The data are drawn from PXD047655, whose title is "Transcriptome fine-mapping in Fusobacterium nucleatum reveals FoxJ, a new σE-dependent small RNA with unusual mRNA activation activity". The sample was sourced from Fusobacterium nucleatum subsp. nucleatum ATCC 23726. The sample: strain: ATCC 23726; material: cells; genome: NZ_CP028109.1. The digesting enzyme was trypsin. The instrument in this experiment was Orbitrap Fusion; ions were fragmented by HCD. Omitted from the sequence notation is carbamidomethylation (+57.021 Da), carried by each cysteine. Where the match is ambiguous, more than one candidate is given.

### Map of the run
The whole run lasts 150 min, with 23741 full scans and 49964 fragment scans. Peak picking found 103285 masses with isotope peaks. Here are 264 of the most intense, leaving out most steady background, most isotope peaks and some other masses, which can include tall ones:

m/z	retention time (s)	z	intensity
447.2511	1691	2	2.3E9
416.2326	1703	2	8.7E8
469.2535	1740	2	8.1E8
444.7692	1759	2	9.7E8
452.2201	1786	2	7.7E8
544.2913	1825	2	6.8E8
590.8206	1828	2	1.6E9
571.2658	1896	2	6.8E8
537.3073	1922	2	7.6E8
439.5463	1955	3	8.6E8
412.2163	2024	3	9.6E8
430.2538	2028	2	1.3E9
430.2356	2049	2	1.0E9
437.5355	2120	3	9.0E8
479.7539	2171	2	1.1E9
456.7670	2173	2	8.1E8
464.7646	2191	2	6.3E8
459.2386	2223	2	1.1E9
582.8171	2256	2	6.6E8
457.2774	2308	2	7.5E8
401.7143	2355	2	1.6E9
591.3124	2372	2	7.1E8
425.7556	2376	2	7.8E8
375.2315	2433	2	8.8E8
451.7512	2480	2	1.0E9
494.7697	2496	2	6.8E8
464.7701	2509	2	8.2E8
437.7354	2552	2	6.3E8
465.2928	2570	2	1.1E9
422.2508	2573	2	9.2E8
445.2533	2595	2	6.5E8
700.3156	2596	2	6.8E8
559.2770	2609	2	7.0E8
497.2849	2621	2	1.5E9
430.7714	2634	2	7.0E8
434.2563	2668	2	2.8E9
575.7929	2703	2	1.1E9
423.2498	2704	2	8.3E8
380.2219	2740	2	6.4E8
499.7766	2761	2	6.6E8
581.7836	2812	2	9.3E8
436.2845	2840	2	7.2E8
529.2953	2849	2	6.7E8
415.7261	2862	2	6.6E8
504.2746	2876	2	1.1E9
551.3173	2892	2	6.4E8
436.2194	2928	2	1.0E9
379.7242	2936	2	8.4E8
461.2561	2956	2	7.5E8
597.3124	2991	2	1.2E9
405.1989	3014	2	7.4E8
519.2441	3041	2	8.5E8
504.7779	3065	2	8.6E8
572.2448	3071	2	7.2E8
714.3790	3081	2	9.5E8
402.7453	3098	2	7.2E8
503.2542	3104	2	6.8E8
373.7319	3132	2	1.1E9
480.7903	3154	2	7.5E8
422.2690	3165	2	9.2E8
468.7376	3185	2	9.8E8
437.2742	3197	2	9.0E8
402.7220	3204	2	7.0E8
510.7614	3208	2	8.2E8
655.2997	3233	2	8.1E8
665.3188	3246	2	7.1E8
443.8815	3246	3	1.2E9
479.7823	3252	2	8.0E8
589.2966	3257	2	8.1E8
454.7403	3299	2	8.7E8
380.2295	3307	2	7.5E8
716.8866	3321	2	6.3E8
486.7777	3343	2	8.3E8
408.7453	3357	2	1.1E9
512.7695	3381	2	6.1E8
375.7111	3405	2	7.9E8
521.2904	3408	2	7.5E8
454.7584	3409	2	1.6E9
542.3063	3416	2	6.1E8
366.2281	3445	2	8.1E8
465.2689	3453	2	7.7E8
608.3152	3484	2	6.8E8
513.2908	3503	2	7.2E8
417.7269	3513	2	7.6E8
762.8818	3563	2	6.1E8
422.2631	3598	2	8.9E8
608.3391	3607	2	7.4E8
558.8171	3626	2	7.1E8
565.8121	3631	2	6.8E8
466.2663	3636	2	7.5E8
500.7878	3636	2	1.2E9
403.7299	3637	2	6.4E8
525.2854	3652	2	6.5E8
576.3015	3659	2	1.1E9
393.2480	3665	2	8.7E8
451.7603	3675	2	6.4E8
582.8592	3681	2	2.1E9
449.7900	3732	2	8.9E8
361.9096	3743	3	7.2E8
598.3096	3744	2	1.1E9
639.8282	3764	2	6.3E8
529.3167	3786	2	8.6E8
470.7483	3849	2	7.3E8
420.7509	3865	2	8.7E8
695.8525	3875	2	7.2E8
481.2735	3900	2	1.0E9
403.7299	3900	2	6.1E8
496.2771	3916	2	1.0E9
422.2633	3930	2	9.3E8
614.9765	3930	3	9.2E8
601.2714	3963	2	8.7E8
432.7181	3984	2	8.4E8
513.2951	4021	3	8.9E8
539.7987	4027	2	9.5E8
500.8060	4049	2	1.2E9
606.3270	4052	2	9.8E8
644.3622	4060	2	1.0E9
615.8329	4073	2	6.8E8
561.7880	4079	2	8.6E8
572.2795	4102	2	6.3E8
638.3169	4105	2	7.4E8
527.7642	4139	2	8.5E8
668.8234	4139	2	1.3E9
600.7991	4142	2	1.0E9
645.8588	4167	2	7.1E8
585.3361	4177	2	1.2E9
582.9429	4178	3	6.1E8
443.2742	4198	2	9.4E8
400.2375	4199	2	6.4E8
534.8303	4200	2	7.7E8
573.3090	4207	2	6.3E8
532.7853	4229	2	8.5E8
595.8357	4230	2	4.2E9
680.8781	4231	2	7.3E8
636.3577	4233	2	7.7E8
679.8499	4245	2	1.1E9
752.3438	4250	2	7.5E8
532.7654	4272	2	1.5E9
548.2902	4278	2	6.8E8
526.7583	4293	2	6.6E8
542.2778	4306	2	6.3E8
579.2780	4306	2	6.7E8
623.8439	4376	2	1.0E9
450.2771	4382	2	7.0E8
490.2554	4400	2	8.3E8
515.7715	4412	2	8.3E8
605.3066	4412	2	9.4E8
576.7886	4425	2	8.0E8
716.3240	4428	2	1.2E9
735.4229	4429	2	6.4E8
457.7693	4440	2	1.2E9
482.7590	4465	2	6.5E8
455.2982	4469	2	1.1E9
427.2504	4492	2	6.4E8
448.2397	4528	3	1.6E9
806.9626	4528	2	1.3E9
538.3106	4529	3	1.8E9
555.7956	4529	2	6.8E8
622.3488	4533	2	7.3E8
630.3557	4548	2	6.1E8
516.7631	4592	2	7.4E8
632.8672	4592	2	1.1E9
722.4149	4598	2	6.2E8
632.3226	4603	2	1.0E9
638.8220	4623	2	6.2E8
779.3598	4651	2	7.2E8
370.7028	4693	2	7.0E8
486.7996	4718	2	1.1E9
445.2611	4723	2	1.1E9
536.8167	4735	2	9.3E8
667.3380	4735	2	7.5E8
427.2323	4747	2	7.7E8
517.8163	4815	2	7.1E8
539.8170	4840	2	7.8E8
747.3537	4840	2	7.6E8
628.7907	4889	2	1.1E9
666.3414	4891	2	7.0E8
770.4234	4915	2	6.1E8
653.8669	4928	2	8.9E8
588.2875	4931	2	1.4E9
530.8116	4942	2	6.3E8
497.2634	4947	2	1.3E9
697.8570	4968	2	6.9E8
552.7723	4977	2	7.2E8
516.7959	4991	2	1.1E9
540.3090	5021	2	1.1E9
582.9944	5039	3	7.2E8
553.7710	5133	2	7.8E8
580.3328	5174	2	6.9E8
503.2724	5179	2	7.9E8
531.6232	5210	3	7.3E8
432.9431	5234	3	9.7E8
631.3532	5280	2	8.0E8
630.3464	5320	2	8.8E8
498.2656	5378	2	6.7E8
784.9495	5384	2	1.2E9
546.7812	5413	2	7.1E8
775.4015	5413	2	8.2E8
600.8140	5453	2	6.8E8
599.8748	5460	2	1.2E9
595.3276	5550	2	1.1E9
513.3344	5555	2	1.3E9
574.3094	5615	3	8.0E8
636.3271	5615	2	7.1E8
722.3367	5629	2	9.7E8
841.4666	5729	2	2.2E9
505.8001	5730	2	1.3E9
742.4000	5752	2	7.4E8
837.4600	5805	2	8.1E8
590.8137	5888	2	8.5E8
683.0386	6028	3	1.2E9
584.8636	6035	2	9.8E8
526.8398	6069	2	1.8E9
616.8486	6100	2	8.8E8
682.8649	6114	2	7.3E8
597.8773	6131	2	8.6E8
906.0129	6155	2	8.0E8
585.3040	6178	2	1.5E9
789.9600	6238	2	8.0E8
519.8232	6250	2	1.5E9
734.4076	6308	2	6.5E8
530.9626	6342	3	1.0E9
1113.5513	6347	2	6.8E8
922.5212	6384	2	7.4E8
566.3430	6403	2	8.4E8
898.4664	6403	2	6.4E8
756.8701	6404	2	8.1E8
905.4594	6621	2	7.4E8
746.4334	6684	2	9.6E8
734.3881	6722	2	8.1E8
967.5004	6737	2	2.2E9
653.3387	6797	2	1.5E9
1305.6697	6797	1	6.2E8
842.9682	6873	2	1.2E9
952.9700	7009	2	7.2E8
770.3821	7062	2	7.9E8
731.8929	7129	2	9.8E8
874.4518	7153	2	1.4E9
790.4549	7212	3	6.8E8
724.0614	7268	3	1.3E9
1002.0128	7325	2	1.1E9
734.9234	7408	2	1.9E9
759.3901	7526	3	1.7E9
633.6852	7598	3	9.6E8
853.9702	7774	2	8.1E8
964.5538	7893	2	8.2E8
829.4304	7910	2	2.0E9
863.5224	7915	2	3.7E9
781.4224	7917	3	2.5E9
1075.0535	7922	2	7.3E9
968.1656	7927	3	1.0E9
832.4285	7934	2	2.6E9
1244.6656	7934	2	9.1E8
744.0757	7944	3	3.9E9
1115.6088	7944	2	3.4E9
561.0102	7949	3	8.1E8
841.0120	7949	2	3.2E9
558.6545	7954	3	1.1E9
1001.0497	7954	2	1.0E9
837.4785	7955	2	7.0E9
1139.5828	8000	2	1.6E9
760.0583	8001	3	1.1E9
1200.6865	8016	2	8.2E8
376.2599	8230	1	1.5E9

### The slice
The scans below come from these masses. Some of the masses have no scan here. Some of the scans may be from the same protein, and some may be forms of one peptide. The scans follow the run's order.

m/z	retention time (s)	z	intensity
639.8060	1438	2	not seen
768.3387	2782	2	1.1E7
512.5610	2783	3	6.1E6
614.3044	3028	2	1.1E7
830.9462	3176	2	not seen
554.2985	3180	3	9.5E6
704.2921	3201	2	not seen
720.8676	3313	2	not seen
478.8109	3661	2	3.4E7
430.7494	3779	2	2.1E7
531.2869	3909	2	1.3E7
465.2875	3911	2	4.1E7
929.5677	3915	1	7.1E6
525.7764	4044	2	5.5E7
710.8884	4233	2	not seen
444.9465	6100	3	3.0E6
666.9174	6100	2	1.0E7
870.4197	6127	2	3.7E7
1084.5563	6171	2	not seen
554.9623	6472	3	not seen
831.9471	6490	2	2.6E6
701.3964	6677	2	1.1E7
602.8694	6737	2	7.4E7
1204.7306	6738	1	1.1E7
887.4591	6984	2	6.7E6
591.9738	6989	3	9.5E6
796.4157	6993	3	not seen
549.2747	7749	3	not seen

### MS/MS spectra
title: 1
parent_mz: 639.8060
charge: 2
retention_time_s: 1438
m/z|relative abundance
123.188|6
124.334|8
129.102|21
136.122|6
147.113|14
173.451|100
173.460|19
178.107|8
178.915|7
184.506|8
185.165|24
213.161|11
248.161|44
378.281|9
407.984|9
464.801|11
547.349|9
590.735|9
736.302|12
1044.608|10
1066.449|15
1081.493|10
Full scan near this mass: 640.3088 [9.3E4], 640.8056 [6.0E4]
Peaks accounted for: 129.102 -> y1-H2O+, 147.113 -> y1+, 185.165 -> a2+, 213.161 -> b2+, 248.161 -> y2+, 736.302 -> y6+, 1066.449 -> y9+
Candidate peptides: {"LVDSKDEEDTK": 0.90}
From: Nitroreductase family protein (HMPREF0397_0979, D5RCP4)

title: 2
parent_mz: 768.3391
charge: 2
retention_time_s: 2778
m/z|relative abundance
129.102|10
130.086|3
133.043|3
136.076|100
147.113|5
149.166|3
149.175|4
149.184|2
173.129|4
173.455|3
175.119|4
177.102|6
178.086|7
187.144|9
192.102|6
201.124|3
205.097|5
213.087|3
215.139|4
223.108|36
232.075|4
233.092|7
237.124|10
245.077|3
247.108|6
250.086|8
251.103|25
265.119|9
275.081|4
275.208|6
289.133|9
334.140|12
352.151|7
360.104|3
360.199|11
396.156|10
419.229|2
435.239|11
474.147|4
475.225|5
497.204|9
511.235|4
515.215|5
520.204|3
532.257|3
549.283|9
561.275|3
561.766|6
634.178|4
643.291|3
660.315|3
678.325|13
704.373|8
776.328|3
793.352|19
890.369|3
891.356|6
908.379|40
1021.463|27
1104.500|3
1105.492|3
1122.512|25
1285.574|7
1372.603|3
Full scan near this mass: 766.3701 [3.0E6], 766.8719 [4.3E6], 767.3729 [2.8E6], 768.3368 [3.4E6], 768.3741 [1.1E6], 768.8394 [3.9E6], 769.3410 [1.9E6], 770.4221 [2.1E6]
Peaks accounted for: 129.102 -> y1-H2O+, 130.086 -> y1-NH3+, 133.043 -> imm(C(cam)), 136.076 -> imm(Y), 147.113 -> y1+, 187.144 -> internal TI-CO, 215.139 -> internal TI, 223.108 -> a2+, 233.092 -> b2-H2O+, 237.124 -> internal YT-CO, 245.077 -> internal DE, 247.108 -> internal YT-H2O, 251.103 -> b2+, 265.119 -> internal YT, 275.081 -> internal NC, 275.208 -> y2+, 289.133 -> internal CK, 334.140 -> internal SYT-H2O, 352.151 -> internal SYT, 360.104 -> internal DDE, 396.156 -> b3-H2O+, 435.239 -> y3+, 474.147 -> internal DDEN, 497.204 -> b4-H2O+, 511.235 -> y8++, 515.215 -> b4+, 532.257 -> y4-NH3+, 549.283 -> y4+, 643.291 -> y10++, 660.315 -> y5-H2O+, 678.325 -> y5+, 776.328 -> y6-NH3+, 793.352 -> y6+, 890.369 -> y7-H2O+, 891.356 -> y7-NH3+, 908.379 -> y7+, 1021.463 -> y8+, 1104.500 -> y9-H2O+, 1105.492 -> y9-NH3+, 1122.512 -> y9+, 1285.574 -> y10+, 1372.603 -> y11+
Candidate peptides: {"YSYTIDDENCKK": 0.99}
From: Nitroreductase family protein (HMPREF0397_0979, D5RCP4)

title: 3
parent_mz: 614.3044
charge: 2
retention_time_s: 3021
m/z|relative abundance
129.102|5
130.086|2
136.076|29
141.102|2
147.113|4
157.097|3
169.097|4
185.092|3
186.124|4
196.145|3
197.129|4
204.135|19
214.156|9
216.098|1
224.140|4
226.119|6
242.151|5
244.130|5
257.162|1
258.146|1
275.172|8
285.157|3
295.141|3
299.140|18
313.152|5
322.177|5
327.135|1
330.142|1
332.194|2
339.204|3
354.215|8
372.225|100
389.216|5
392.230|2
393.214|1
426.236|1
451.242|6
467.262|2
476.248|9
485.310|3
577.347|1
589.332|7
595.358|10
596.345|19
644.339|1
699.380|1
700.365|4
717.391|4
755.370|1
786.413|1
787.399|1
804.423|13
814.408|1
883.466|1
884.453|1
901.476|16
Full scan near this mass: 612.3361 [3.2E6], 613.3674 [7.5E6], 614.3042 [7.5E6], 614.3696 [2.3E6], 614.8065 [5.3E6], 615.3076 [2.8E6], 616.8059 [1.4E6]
Peaks accounted for: 129.102 -> y1-H2O+, 130.086 -> y1-NH3+, 136.076 -> imm(Y), 147.113 -> y1+, 257.162 -> y2-H2O+, 258.146 -> y2-NH3+, 275.172 -> y2+, 295.141 -> internal PSQ-H2O, 299.140 -> a2+, 313.152 -> internal PSQ, 327.135 -> b2+, 330.142 -> internal SGGQ, 332.194 -> y3+, 389.216 -> y4+, 426.236 -> internal PSQL, 451.242 -> y9++, 476.248 -> y5+, 589.332 -> y6+, 699.380 -> y7-H2O+, 700.365 -> y7-NH3+, 717.391 -> y7+, 786.413 -> y8-H2O+, 787.399 -> y8-NH3+, 804.423 -> y8+, 883.466 -> y9-H2O+, 884.453 -> y9-NH3+, 901.476 -> y9+
Candidate peptides: {"YYPSQLSGGQK": 0.99}
From: Methionine import ATP-binding protein MetN (metN, Q8RFN2)

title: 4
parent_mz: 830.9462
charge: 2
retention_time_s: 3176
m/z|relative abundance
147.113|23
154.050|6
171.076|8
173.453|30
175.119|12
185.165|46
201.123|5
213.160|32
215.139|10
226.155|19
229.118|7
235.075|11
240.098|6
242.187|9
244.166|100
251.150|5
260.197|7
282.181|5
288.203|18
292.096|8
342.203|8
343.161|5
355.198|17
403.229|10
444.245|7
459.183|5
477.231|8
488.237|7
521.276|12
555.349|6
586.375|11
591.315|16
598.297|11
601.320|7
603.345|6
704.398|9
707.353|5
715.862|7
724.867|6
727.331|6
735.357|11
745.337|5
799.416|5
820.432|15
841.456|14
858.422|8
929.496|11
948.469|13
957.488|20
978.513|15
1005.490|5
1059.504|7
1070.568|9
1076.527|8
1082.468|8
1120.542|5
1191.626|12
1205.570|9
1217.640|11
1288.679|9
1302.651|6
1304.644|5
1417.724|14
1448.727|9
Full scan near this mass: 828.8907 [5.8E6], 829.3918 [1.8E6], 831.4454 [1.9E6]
Peaks accounted for: 147.113 -> y1+, 185.165 -> a2+, 201.123 -> internal VE-CO, 213.160 -> b2+, 226.155 -> y2-H2O+, 229.118 -> internal VE, 244.166 -> y2+, 251.150 -> internal HI, 342.203 -> b3+, 355.198 -> y3-H2O+, 444.245 -> y4+, 591.315 -> y5+, 704.398 -> y6+, 715.862 -> y13-H2O++, 724.867 -> y13++, 820.432 -> b8+, 841.456 -> y7+, 929.496 -> a9+, 957.488 -> b9+, 978.513 -> y8+, 1070.568 -> b10+, 1191.626 -> y11+, 1217.640 -> b11+, 1288.679 -> b12+, 1302.651 -> y12-NH3+, 1417.724 -> b13+, 1448.727 -> y13+
Candidate peptides: {"IVEQGGVHHIFAEPK": 0.99}
From: Methionine import ATP-binding protein MetN (metN, Q8RFN2)

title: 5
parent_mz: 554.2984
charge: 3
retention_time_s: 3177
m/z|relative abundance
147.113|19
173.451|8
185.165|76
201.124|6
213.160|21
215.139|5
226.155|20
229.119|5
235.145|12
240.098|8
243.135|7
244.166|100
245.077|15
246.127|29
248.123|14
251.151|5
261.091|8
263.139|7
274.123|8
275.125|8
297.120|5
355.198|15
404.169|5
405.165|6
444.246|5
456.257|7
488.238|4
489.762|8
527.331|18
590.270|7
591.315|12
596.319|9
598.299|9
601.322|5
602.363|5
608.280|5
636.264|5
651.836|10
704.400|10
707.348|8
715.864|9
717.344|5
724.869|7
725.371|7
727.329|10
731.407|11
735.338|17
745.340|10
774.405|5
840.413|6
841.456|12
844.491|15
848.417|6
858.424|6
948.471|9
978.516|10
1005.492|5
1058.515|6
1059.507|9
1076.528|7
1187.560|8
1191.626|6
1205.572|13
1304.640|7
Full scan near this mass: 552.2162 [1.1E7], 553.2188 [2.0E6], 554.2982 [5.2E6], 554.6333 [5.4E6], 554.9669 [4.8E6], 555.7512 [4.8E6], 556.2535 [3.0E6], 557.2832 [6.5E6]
Same neutral mass as scan 4, at another charge and at about the same time. Shared peaks include scan 4's y2+, y4+, y5+, y6+, y7+, y8+, y11+ and y13++.
Peaks accounted for: 147.113 -> y1+, 185.165 -> a2+, 201.124 -> internal VE-CO, 213.160 -> b2+, 226.155 -> y2-H2O+, 229.119 -> internal VE, 244.166 -> y2+, 251.151 -> internal HI, 275.125 -> internal HH, 355.198 -> y3-H2O+, 444.246 -> y4+, 489.762 -> y8++, 591.315 -> y5+, 596.319 -> y11++, 651.836 -> y12-NH3++, 704.400 -> y6+, 715.864 -> y13-H2O++, 724.869 -> y13++, 725.371 -> y13++ iso1, 774.405 -> y14++, 841.456 -> y7+, 978.516 -> y8+, 1191.626 -> y11+
Candidate peptides: {"IVEQGGVHHIFAEPK": 0.99}
From: Methionine import ATP-binding protein MetN (metN, Q8RFN2)

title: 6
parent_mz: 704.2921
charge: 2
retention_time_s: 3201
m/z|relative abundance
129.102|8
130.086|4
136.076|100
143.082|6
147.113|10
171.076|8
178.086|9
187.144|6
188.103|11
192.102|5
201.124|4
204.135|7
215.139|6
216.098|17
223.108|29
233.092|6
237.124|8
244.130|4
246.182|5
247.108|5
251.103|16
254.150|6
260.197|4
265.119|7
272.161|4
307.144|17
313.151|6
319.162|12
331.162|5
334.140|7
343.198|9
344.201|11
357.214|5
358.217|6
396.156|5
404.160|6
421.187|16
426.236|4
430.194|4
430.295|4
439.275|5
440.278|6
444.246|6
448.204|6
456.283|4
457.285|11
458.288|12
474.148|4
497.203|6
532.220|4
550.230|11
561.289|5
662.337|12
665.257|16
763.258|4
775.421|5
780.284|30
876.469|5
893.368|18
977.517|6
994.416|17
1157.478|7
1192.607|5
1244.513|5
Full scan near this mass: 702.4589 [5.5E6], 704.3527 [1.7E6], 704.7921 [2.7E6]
Relative to scan 2, the neutral mass is about 128.09 Da lighter. The peaks in common include that scan's b2+ and y1+. Moved by the same mass: that scan's y3+ to 307.144 (y2+ here), y4+ to 421.187 (y3+ here), y5+ to 550.230 (y4+ here), y6+ to 665.257 (y5+ here), y7+ to 780.284 (y6+ here).
Peaks accounted for: 129.102 -> y1-H2O+, 130.086 -> y1-NH3+, 136.076 -> imm(Y), 147.113 -> y1+, 187.144 -> internal TI-CO, 215.139 -> internal TI, 223.108 -> a2+, 233.092 -> b2-H2O+, 237.124 -> internal YT-CO, 247.108 -> internal YT-H2O, 251.103 -> b2+, 265.119 -> internal YT, 307.144 -> y2+, 396.156 -> b3-H2O+, 404.160 -> y3-NH3+, 421.187 -> y3+, 474.148 -> internal DDEN, 497.203 -> b4-H2O+, 532.220 -> y4-H2O+, 550.230 -> y4+, 665.257 -> y5+, 763.258 -> y6-NH3+, 780.284 -> y6+, 893.368 -> y7+, 994.416 -> y8+, 1157.478 -> y9+, 1244.513 -> y10+
Candidate peptides: {"YSYTIDDENCK": 0.99}
From: Nitroreductase family protein (HMPREF0397_0979, D5RCP4)

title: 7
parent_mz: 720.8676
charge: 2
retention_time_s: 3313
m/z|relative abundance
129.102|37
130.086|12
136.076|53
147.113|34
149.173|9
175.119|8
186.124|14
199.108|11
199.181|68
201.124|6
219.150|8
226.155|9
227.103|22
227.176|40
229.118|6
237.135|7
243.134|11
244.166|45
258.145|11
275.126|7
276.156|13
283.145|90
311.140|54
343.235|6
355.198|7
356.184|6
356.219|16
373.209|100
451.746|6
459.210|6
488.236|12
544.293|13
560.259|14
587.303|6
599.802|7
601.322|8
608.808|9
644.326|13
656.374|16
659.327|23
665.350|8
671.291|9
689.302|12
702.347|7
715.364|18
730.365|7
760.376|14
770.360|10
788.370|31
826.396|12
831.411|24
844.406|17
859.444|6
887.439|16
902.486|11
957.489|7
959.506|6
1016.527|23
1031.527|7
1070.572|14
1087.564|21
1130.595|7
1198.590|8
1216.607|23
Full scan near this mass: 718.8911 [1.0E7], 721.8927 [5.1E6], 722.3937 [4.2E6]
Peaks accounted for: 129.102 -> y1-H2O+, 130.086 -> y1-NH3+, 136.076 -> imm(Y), 147.113 -> y1+, 226.155 -> y2-H2O+, 244.166 -> y2+, 283.145 -> a2+, 311.140 -> b2+, 343.235 -> y3+, 451.746 -> y8++, 902.486 -> y8+, 1031.527 -> y9+, 1130.595 -> y10+
Candidate peptides: {"YFVEN[Deamidated]GIHHVPK": 0.85, "other": 0.15}
From: Nitroreductase family protein (HMPREF0397_0979, D5RCP4)

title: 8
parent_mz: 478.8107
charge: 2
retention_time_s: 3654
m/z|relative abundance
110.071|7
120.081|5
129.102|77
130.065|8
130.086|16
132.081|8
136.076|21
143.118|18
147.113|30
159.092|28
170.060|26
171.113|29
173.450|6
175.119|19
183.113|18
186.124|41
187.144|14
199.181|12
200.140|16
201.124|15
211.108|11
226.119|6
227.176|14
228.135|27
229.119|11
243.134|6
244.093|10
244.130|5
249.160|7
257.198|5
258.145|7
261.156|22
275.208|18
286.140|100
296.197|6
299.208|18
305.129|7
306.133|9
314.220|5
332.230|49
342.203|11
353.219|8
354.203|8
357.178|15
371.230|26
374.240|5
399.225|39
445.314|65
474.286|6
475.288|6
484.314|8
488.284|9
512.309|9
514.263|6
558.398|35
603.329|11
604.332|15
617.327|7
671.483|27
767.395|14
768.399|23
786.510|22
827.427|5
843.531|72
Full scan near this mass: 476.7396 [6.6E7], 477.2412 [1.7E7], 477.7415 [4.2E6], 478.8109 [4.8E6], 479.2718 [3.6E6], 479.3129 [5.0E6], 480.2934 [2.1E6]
Peaks accounted for: 129.102 -> y1-H2O+, 130.086 -> y1-NH3+, 143.118 -> a2+, 147.113 -> y1+, 171.113 -> b2+, 186.124 -> internal GK, 199.181 -> internal LI-CO, 201.124 -> internal DL-CO, 227.176 -> internal LI, 229.119 -> internal DL, 257.198 -> y2-H2O+, 258.145 -> a3+, 275.208 -> y2+, 286.140 -> b3+, 299.208 -> internal LGK, 314.220 -> y3-H2O+, 332.230 -> y3+, 342.203 -> internal DLI, 371.230 -> a4+, 399.225 -> b4+, 445.314 -> y4+, 484.314 -> a5+, 512.309 -> b5+, 558.398 -> y5+, 671.483 -> y6+, 786.510 -> y7+, 843.531 -> y8+
Candidate peptides: {"LGDLILGKK": 0.99}
From: Nitroreductase family protein (HMPREF0397_0979, D5RCP4)

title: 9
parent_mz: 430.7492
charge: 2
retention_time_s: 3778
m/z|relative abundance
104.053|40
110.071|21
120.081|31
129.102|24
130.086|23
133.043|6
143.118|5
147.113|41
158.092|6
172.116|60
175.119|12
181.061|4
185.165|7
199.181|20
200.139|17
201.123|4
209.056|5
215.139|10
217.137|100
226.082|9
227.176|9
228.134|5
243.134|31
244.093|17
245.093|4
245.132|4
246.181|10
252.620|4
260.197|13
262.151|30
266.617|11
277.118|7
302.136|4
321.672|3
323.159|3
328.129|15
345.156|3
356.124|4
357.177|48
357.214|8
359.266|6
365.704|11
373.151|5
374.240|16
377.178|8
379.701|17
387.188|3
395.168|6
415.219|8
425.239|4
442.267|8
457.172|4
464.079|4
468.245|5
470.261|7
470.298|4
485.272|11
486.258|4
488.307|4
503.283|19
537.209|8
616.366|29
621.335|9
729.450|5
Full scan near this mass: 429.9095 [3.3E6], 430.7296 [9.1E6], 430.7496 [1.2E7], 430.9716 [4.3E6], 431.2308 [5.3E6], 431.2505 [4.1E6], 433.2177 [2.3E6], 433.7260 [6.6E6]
Peaks accounted for: 104.053 -> imm(M), 129.102 -> y1-H2O+, 130.086 -> y1-NH3+, 147.113 -> y1+, 217.137 -> a2+, 245.132 -> b2+, 260.197 -> y2+, 357.177 -> internal IEN, 357.214 -> y3-NH3+, 374.240 -> y3+, 470.261 -> internal IIEN, 485.272 -> y4-H2O+, 486.258 -> y4-NH3+, 503.283 -> y4+, 616.366 -> y5+, 729.450 -> y6+
Candidate peptides: {"MIIENIK": 0.98}
From: Nitroreductase family protein (HMPREF0397_0979, D5RCP4)

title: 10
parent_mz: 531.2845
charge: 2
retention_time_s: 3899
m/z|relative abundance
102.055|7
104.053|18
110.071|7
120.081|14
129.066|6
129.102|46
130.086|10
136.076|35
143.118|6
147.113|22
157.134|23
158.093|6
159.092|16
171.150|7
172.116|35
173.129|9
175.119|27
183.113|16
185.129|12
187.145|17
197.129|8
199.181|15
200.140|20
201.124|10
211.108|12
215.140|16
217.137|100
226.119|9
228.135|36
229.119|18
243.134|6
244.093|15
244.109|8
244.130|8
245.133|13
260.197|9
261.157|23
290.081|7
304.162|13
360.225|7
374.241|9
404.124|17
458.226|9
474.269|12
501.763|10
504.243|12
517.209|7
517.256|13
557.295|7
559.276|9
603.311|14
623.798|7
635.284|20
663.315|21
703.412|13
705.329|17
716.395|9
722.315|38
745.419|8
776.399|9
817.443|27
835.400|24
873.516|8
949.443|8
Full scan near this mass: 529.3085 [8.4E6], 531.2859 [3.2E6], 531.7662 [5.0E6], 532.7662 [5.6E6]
Peaks accounted for: 102.055 -> imm(E), 104.053 -> imm(M), 129.102 -> y1-H2O+, 130.086 -> y1-NH3+, 147.113 -> y1+, 217.137 -> a2+, 244.130 -> y2-NH3+, 245.133 -> b2+, 261.157 -> y2+, 360.225 -> y3+, 458.226 -> internal TLEN, 474.269 -> y4+, 603.311 -> y5+, 716.395 -> y6+, 817.443 -> y7+
Candidate peptides: {"MITLENVNK": 0.99}
From: Methionine import ATP-binding protein MetN (metN, Q8RFN2)
Further peaks fit a co-eluting peptide: LNLSMAEER (2+), giving 175.119 -> y1+, 228.135 -> b2+, 304.162 -> y2+, 504.243 -> y4+, 635.284 -> y5+, 722.315 -> y6+, 835.400 -> y7+, 949.443 -> y8+

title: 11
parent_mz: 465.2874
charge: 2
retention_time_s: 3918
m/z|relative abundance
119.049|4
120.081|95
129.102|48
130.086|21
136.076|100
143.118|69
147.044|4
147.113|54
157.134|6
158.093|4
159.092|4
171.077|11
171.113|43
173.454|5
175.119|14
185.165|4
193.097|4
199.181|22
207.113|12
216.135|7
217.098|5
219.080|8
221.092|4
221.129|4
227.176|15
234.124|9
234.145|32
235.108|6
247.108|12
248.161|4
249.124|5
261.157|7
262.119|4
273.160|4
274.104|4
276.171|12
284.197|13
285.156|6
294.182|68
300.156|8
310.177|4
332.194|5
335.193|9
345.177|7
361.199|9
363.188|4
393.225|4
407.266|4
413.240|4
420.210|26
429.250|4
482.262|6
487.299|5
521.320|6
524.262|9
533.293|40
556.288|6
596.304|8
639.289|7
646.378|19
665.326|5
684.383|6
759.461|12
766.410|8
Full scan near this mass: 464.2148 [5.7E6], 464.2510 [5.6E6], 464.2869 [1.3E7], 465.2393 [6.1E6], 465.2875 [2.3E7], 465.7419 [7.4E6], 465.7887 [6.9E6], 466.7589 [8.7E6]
Peaks accounted for: 129.102 -> y1-H2O+, 130.086 -> y1-NH3+, 143.118 -> a2+, 147.113 -> y1+, 171.113 -> b2+, 216.135 -> y2-H2O+, 234.145 -> y2+, 274.104 -> internal GES, 284.197 -> b3+, 300.156 -> internal LGE, 345.177 -> y3-H2O+, 363.188 -> y3+, 413.240 -> internal ILGE, 420.210 -> y4+, 533.293 -> y5+, 646.378 -> y6+, 759.461 -> y7+
Candidate peptides: {"AVIILGESK": 0.99}
From: Nitroreductase family protein (HMPREF0397_0979, D5RCP4)
Further peaks fit a co-eluting peptide: YGINFSTK (2+), giving 221.092 -> b2+, 248.161 -> y2+, 335.193 -> y3+, 482.262 -> y4+, 596.304 -> y5+, 766.410 -> y7+

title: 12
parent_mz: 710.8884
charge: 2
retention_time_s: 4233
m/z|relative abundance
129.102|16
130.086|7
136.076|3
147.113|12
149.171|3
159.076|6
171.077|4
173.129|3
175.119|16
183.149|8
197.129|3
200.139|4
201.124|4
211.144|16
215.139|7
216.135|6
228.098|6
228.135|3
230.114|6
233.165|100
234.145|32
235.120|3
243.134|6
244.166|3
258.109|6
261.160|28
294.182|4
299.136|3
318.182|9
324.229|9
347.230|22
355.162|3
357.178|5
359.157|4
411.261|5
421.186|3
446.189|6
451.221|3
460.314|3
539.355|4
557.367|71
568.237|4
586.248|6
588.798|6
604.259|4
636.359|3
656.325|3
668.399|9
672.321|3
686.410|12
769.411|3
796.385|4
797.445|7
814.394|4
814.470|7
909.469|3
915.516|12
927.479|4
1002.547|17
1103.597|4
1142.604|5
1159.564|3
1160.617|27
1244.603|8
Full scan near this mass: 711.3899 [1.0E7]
Peaks accounted for: 129.102 -> y1-H2O+, 130.086 -> y1-NH3+, 147.113 -> y1+, 159.076 -> internal GT, 173.129 -> internal IS-CO, 183.149 -> internal PI-CO, 201.124 -> internal IS, 211.144 -> internal PI, 216.135 -> y2-H2O+, 230.114 -> internal TQ, 233.165 -> a2+, 234.145 -> y2+, 258.109 -> internal QE, 261.160 -> b2+, 318.182 -> b3+, 324.229 -> internal PII, 347.230 -> y3+, 355.162 -> internal QEP, 359.157 -> internal TQE, 411.261 -> internal PIIS, 446.189 -> internal STQE, 460.314 -> y4+, 539.355 -> y5-H2O+, 557.367 -> y5+, 668.399 -> y6-H2O+, 686.410 -> y6+, 797.445 -> y7-NH3+, 814.470 -> y7+, 915.516 -> y8+, 1002.547 -> y9+, 1103.597 -> y10+, 1142.604 -> y11-H2O+, 1160.617 -> y11+
Candidate peptides: {"FLGTSTQEPIISK": 0.99}
From: Methionine import ATP-binding protein MetN (metN, Q8RFN2)

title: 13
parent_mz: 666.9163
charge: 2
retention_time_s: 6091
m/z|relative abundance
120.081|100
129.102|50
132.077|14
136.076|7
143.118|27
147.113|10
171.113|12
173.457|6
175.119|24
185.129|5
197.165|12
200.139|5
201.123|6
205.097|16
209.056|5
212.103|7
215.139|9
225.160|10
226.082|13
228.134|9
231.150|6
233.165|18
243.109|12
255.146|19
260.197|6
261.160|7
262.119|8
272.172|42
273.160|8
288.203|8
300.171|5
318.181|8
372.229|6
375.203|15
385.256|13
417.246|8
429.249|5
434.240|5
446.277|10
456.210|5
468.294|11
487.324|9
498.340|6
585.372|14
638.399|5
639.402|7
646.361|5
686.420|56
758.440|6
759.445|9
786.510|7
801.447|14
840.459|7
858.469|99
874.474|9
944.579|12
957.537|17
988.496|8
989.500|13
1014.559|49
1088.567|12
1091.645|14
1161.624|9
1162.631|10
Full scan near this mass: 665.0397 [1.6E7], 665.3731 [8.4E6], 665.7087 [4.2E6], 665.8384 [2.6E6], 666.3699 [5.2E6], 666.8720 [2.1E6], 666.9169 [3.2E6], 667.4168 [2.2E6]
Peaks accounted for: 120.081 -> imm(F), 129.102 -> y1-H2O+, 147.113 -> y1+, 225.160 -> b2-NH3+, 260.197 -> y2+, 372.229 -> b3-NH3+, 487.324 -> y5+, 786.510 -> y8+, 944.579 -> y10+, 1091.645 -> y11+
Candidate peptides: {"KLFSAVSLGGLLK": 0.99}
From: Nitroreductase family protein (HMPREF0397_0979, D5RCP4)
Further peaks fit a co-eluting peptide: GLFGVGDTSIIPR (2+), giving 171.113 -> b2+, 175.119 -> y1+, 272.172 -> y2+, 318.181 -> b3+, 375.203 -> b4+, 385.256 -> y3+, 498.340 -> y4+, 585.372 -> y5+, 686.420 -> y6+, 801.447 -> y7+, 858.469 -> y8+, 957.537 -> y9+, 1014.559 -> y10+, 1161.624 -> y11+

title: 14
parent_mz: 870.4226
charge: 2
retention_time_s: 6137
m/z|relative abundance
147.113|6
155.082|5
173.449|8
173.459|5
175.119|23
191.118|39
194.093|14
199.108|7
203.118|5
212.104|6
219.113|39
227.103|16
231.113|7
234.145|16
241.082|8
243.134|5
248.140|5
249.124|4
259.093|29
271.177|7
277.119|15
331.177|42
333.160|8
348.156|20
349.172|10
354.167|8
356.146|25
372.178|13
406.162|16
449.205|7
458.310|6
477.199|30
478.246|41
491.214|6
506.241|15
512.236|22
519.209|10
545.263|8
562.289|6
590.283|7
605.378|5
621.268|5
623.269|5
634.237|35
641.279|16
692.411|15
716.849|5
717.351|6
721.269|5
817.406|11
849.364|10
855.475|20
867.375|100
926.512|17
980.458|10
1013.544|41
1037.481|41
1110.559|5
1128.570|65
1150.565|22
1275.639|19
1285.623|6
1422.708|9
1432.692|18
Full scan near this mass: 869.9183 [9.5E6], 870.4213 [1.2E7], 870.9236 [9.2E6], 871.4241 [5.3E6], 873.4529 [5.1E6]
Peaks accounted for: 147.113 -> y1+, 191.118 -> a2+, 219.113 -> b2+, 234.145 -> y2+, 348.156 -> b3+, 349.172 -> y3+, 354.167 -> internal EEI-H2O, 356.146 -> internal PEE, 372.178 -> internal EEI, 406.162 -> internal FEE, 449.205 -> a4+, 477.199 -> b4+, 512.236 -> y4+, 519.209 -> internal PEEY, 562.289 -> a5+, 590.283 -> b5+, 623.269 -> y5-H2O+, 634.237 -> internal PEEYD, 641.279 -> y5+, 721.269 -> internal PEEYDS, 849.364 -> y7-H2O+, 867.375 -> y7+, 980.458 -> y8+, 1037.481 -> y9+, 1150.565 -> y10+
Candidate peptides: {"AFEEILGLPEEYDSK": 0.99}
From: Nitroreductase family protein (HMPREF0397_0979, D5RCP4)

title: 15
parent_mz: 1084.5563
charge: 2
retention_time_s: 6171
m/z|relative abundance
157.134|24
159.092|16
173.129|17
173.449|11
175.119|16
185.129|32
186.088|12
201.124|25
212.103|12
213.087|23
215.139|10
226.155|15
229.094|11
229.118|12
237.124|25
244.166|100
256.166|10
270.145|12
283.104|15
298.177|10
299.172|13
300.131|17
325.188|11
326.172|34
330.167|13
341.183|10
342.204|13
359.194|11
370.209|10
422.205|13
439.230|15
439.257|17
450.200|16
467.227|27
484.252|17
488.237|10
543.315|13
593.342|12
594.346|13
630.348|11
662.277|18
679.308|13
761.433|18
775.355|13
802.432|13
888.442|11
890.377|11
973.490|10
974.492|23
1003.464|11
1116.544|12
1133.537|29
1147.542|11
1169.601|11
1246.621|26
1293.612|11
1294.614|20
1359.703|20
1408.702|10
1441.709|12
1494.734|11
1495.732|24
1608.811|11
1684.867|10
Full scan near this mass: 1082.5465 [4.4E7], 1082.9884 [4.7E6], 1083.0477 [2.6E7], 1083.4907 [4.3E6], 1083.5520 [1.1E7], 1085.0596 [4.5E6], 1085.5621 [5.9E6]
Peaks accounted for: 157.134 -> a2+, 185.129 -> b2+, 226.155 -> y2-H2O+, 244.166 -> y2+, 256.166 -> b3+, 299.172 -> internal LAN, 300.131 -> internal ANN, 326.172 -> internal PDI, 341.183 -> y3-H2O+, 342.204 -> internal DIL, 359.194 -> y3+, 370.209 -> b4+, 439.257 -> internal PDIL, 467.227 -> b5-NH3+, 484.252 -> b5+, 543.315 -> y5+, 630.348 -> y6+, 679.308 -> b7-NH3+, 802.432 -> y8+, 1133.537 -> y11+, 1246.621 -> y12+, 1359.703 -> y13+, 1684.867 -> y16+
Candidate peptides: {"ALANNPDILLSDEATSALDPK": 0.99}
From: Methionine import ATP-binding protein MetN (metN, Q8RFN2)

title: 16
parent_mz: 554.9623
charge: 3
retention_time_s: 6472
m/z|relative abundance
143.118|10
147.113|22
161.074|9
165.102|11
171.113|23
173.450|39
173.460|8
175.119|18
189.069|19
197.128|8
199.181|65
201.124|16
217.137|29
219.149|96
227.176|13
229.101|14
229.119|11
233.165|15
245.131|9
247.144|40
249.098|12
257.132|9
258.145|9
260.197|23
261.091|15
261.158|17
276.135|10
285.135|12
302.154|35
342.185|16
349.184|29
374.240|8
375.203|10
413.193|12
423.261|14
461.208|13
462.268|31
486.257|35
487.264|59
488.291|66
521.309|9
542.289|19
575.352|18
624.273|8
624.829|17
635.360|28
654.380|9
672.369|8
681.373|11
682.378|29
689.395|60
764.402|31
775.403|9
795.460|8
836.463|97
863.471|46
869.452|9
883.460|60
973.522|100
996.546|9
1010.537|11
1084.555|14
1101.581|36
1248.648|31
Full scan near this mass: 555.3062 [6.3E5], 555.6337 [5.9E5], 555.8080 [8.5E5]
Peaks accounted for: 143.118 -> a2+, 171.113 -> b2+, 175.119 -> y1+, 302.154 -> b3+, 349.184 -> y3+, 375.203 -> internal FNL, 413.193 -> internal FQH, 462.268 -> y4+, 487.264 -> y8++, 488.291 -> internal FNLL, 542.289 -> y9-H2O++, 575.352 -> y5+, 624.829 -> y10++, 672.369 -> y6-NH3+, 681.373 -> y11++, 689.395 -> y6+, 775.403 -> y13++, 836.463 -> y7+, 973.522 -> y8+, 1084.555 -> y9-NH3+, 1101.581 -> y9+, 1248.648 -> y10+
Candidate peptides: {"IGMIFQHFNLLSSR": 0.99}
From: Methionine import ATP-binding protein MetN (metN, Q8RFN2)

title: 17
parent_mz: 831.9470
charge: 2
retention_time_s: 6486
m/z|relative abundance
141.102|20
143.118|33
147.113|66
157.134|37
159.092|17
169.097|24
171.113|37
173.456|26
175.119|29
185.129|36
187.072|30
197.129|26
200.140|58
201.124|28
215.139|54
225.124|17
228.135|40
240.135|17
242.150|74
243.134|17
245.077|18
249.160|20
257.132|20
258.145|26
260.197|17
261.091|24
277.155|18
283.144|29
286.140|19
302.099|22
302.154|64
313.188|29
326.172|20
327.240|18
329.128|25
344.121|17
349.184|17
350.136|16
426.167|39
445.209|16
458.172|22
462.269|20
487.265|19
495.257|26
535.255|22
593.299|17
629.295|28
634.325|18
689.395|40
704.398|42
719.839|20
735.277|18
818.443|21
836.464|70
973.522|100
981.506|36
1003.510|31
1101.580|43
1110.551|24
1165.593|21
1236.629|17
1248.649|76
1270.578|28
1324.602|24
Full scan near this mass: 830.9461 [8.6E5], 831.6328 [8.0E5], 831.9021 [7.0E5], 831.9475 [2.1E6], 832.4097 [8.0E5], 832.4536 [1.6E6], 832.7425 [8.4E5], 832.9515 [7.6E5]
The same neutral mass as scan 16, in a different charge state and at about the same time. Recurring here: that scan's y3+, y4+, y6+, y7+, y8+, y8++, y9+ and y10+.
Peaks accounted for: 143.118 -> a2+, 171.113 -> b2+, 175.119 -> y1+, 302.154 -> b3+, 349.184 -> y3+, 462.269 -> y4+, 487.265 -> y8++, 689.395 -> y6+, 836.464 -> y7+, 973.522 -> y8+, 1101.580 -> y9+, 1248.649 -> y10+
Candidate peptides: {"IGMIFQHFNLLSSR": 0.99}
From: Methionine import ATP-binding protein MetN (metN, Q8RFN2)

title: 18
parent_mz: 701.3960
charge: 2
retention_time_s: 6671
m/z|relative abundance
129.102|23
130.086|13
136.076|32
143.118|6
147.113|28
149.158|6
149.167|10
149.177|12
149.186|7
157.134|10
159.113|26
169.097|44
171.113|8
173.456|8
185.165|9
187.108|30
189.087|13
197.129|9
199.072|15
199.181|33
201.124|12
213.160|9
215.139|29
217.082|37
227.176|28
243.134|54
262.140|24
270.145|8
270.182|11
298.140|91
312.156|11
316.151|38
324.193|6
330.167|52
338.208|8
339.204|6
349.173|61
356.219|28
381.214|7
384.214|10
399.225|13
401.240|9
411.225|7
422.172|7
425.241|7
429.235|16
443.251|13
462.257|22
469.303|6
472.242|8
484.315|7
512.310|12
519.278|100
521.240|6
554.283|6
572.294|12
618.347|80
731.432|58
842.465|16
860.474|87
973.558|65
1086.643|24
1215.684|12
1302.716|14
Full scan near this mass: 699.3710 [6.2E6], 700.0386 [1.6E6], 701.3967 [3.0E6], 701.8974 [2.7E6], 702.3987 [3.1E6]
Peaks accounted for: 129.102 -> y1-H2O+, 130.086 -> y1-NH3+, 143.118 -> internal GL-CO, 147.113 -> y1+, 159.113 -> a2+, 169.097 -> b2-H2O+, 171.113 -> internal GL, 185.165 -> internal IV-CO, 187.108 -> b2+, 189.087 -> internal SE-CO, 199.072 -> internal SE-H2O, 199.181 -> internal LL-CO, 201.124 -> internal LS, 213.160 -> internal IV, 215.139 -> internal EL-CO, 217.082 -> internal SE, 227.176 -> internal LL, 243.134 -> internal EL, 262.140 -> y2+, 270.182 -> internal IVG, 298.140 -> b3-H2O+, 312.156 -> internal SEL-H2O, 316.151 -> b3+, 330.167 -> internal SEL, 338.208 -> internal ELL-H2O, 349.173 -> y3+, 356.219 -> internal ELL, 399.225 -> internal EIVG, 401.240 -> a4+, 411.225 -> b4-H2O+, 429.235 -> b4+, 443.251 -> internal SELL, 462.257 -> y4+, 469.303 -> internal LLEI, 519.278 -> y5+, 618.347 -> y6+, 731.432 -> y7+, 842.465 -> y8-H2O+, 860.474 -> y8+, 973.558 -> y9+, 1086.643 -> y10+, 1215.684 -> y11+, 1302.716 -> y12+
Candidate peptides: {"VSELLEIVGLSDK": 0.99}
From: Methionine import ATP-binding protein MetN (metN, Q8RFN2)

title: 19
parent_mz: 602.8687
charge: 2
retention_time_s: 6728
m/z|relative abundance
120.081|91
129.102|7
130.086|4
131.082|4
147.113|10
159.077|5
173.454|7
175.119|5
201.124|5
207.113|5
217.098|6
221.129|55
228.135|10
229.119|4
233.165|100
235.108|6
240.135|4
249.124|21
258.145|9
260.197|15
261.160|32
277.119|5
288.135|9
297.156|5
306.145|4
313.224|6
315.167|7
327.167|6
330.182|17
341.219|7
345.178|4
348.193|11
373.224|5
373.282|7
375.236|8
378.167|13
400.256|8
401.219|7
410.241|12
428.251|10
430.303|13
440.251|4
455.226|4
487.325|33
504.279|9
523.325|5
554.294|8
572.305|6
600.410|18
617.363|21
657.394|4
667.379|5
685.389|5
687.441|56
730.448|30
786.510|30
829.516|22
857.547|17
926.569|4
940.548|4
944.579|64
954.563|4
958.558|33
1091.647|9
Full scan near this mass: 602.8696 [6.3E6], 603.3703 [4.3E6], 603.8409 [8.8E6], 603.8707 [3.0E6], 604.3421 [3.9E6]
Relative to scan 13, this peptide measures about 128.10 Da lighter. Recurring here: that scan's y1+, y2+, y5+, y8+, y10+ and y11+.
Peaks accounted for: 120.081 -> imm(F), 129.102 -> y1-H2O+, 130.086 -> y1-NH3+, 131.082 -> internal SA-CO, 147.113 -> y1+, 159.077 -> internal SA, 201.124 -> internal SL, 207.113 -> internal FS-CO, 217.098 -> internal FS-H2O, 228.135 -> internal LGG, 233.165 -> a2+, 235.108 -> internal FS, 240.135 -> internal SAV-H2O, 258.145 -> internal SAV, 260.197 -> y2+, 261.160 -> b2+, 288.135 -> internal FSA-H2O, 306.145 -> internal FSA, 315.167 -> internal SLGG, 330.182 -> b3-H2O+, 341.219 -> internal LGGL, 345.178 -> internal SAVS, 348.193 -> b3+, 373.282 -> y3+, 401.219 -> b4-H2O+, 430.303 -> y4+, 487.325 -> y5+, 600.410 -> y6+, 687.441 -> y7+, 786.510 -> y8+, 857.547 -> y9+, 926.569 -> y10-H2O+, 944.579 -> y10+, 1091.647 -> y11+
Candidate peptides: {"LFSAVSLGGLLK": 0.99}
From: Nitroreductase family protein (HMPREF0397_0979, D5RCP4)

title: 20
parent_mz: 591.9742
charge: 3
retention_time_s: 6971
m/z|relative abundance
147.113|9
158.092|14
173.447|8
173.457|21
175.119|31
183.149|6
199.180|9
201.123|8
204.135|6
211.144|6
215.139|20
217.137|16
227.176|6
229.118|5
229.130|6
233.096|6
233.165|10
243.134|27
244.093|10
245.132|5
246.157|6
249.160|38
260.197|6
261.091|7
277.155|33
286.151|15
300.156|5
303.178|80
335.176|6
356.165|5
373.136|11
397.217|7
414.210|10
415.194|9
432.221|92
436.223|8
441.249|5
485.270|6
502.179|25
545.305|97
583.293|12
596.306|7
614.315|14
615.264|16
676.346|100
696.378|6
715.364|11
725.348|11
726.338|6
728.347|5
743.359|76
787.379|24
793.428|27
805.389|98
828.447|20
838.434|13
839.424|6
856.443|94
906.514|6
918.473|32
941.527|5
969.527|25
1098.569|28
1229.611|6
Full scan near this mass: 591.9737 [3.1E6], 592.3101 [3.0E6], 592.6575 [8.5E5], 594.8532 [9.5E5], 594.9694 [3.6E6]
Peaks accounted for: 158.092 -> y1-NH3+, 175.119 -> y1+, 199.180 -> internal IL-CO, 215.139 -> internal EI-CO, 217.137 -> internal ML-CO, 227.176 -> internal IL, 229.130 -> y2-NH3+, 233.096 -> internal EM-CO, 243.134 -> internal EI, 244.093 -> internal NE, 245.132 -> internal ML, 246.157 -> y2+, 261.091 -> internal EM, 286.151 -> y3-NH3+, 300.156 -> internal LEG, 303.178 -> y3+, 373.136 -> internal NEE, 414.210 -> y4-H2O+, 415.194 -> y4-NH3+, 432.221 -> y4+, 485.270 -> b4+, 502.179 -> internal NEEE, 545.305 -> y5+, 596.306 -> b5-H2O+, 614.315 -> b5+, 676.346 -> y6+, 715.364 -> a6+, 725.348 -> b6-H2O+, 726.338 -> b6-NH3+, 743.359 -> b6+, 787.379 -> y7-H2O+, 805.389 -> y7+, 828.447 -> a7+, 838.434 -> b7-H2O+, 856.443 -> b7+, 918.473 -> y8+, 941.527 -> a8+, 969.527 -> b8+, 1098.569 -> b9+, 1229.611 -> b10+
Candidate peptides: {"KINEEEILEMLEGAR": 0.99}
From: Nitroreductase family protein (HMPREF0397_0979, D5RCP4)

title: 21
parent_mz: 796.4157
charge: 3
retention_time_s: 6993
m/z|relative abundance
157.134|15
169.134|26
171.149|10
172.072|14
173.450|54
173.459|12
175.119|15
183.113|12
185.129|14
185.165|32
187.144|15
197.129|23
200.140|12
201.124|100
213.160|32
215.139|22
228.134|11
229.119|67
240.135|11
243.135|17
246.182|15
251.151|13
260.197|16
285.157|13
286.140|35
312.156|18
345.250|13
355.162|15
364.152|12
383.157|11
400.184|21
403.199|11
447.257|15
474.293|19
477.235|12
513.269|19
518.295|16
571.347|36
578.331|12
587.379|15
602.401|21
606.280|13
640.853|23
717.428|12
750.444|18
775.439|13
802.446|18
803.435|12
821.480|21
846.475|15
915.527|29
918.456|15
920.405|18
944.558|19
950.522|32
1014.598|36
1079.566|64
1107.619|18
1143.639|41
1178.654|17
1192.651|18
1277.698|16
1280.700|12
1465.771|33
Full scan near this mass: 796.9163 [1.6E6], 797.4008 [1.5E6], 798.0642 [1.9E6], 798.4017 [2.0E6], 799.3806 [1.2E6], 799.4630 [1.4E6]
Peaks accounted for: 157.134 -> a2+, 185.129 -> b2+, 447.257 -> y4+, 518.295 -> y5+, 803.435 -> y8+, 918.456 -> y9+
Candidate peptides: {"LATMNIGHLYLELDGDLAAQTK": 0.60, "other": 0.40}
From: Methionine import ATP-binding protein MetN (metN, Q8RFN2), if the peptide is right
Further peaks fit a co-eluting peptide: IDGYTDFIGTEAYNLDLSVKR (3+), giving 175.119 -> y1+, 229.119 -> b2+, 286.140 -> b3+, 602.401 -> y5+, 717.428 -> y6+, 944.558 -> y8+, 1107.619 -> y9+, 1178.654 -> y10+, 1465.771 -> y13+

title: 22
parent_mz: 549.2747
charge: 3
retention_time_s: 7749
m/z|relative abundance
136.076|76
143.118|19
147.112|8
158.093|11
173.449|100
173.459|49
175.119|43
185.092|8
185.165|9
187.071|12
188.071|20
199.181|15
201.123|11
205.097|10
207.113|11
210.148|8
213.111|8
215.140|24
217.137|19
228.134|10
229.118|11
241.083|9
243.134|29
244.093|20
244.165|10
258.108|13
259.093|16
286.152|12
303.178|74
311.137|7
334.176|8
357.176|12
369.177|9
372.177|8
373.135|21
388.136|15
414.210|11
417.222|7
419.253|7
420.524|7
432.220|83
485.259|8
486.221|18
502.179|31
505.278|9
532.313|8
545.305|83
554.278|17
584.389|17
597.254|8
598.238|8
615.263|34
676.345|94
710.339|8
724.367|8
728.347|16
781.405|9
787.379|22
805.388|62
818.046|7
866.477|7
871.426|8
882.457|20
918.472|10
Compared with scan 20, the neutral mass is about 128.10 Da lighter. The peaks in common include scan 20's y1+, y3+, y4+, y5+, y6+, y7+ and y8+. Moved by the same mass: scan 20's b4+ to 357.176 (b3+ here), b5+ to 486.221 (b4+ here), b6+ to 615.263 (b5+ here), b7+ to 728.347 (b6+ here).
Peaks accounted for: 158.093 -> y1-NH3+, 175.119 -> y1+, 187.071 -> internal EG, 215.140 -> internal EI-CO, 228.134 -> b2+, 241.083 -> internal EE-H2O, 243.134 -> internal EI, 244.093 -> internal NE, 258.108 -> internal EGA, 259.093 -> internal EE, 286.152 -> y3-NH3+, 303.178 -> y3+, 357.176 -> b3+, 372.177 -> internal EEI, 373.135 -> internal NEE, 388.136 -> internal EEE, 414.210 -> y4-H2O+, 432.220 -> y4+, 485.259 -> internal EEIL, 486.221 -> b4+, 502.179 -> internal NEEE, 545.305 -> y5+, 597.254 -> b5-H2O+, 598.238 -> b5-NH3+, 615.263 -> b5+, 676.345 -> y6+, 710.339 -> b6-H2O+, 728.347 -> b6+, 787.379 -> y7-H2O+, 805.388 -> y7+, 918.472 -> y8+
Candidate peptides: {"INEEEILEMLEGAR": 0.99}
From: Nitroreductase family protein (HMPREF0397_0979, D5RCP4)

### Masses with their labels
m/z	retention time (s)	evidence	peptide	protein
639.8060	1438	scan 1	LVDSKDEEDTK	Nitroreductase family protein (D5RCP4)
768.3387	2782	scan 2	YSYTIDDENCKK	Nitroreductase family protein (D5RCP4)
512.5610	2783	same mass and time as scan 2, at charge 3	YSYTIDDENCKK	Nitroreductase family protein (D5RCP4)
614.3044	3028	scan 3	YYPSQLSGGQK	metN
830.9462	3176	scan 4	IVEQGGVHHIFAEPK	metN
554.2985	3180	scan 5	IVEQGGVHHIFAEPK	metN
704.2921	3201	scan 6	YSYTIDDENCK	Nitroreductase family protein (D5RCP4)
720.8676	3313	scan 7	YFVEN[Deamidated]GIHHVPK	Nitroreductase family protein (D5RCP4)
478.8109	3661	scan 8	LGDLILGKK	Nitroreductase family protein (D5RCP4)
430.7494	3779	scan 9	MIIENIK	Nitroreductase family protein (D5RCP4)
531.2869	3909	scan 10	MITLENVNK	metN
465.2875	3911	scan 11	AVIILGESK	Nitroreductase family protein (D5RCP4)
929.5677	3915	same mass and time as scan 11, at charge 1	AVIILGESK	Nitroreductase family protein (D5RCP4)
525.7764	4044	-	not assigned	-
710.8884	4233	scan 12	FLGTSTQEPIISK	metN
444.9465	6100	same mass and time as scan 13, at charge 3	KLFSAVSLGGLLK	Nitroreductase family protein (D5RCP4)
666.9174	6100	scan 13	KLFSAVSLGGLLK	Nitroreductase family protein (D5RCP4)
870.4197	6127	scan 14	AFEEILGLPEEYDSK	Nitroreductase family protein (D5RCP4)
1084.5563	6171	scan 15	ALANNPDILLSDEATSALDPK	metN
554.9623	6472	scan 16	IGMIFQHFNLLSSR	metN
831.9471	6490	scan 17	IGMIFQHFNLLSSR	metN
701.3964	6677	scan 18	VSELLEIVGLSDK	metN
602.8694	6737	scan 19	LFSAVSLGGLLK	Nitroreductase family protein (D5RCP4)
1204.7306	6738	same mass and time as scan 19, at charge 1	LFSAVSLGGLLK	Nitroreductase family protein (D5RCP4)
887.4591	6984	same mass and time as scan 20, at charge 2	KINEEEILEMLEGAR	Nitroreductase family protein (D5RCP4)
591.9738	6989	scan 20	KINEEEILEMLEGAR	Nitroreductase family protein (D5RCP4)
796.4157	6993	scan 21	LATMNIGHLYLELDGDLAAQTK (uncertain)	metN, if the peptide is right
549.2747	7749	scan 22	INEEEILEMLEGAR	Nitroreductase family protein (D5RCP4)

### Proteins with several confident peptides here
- Scans 1, 2, 6, 7, 8, 9, 11, 13, 14, 19, 20 and 22: 12 peptides of Nitroreductase family protein (HMPREF0397_0979, D5RCP4). These scans cover residues 1-7, 19-33, 46-69, 131-154, 159-181 and 184-192 of its 192 residues.
- Scans 3, 4, 5, 10, 12, 15, 16, 17 and 18: 7 peptides of Methionine import ATP-binding protein MetN (metN, Q8RFN2). These scans cover residues 1-9, 81-94, 118-130, 133-143, 151-171, 216-230 and 264-276 of its 335 residues. Scan 21 may belong here too.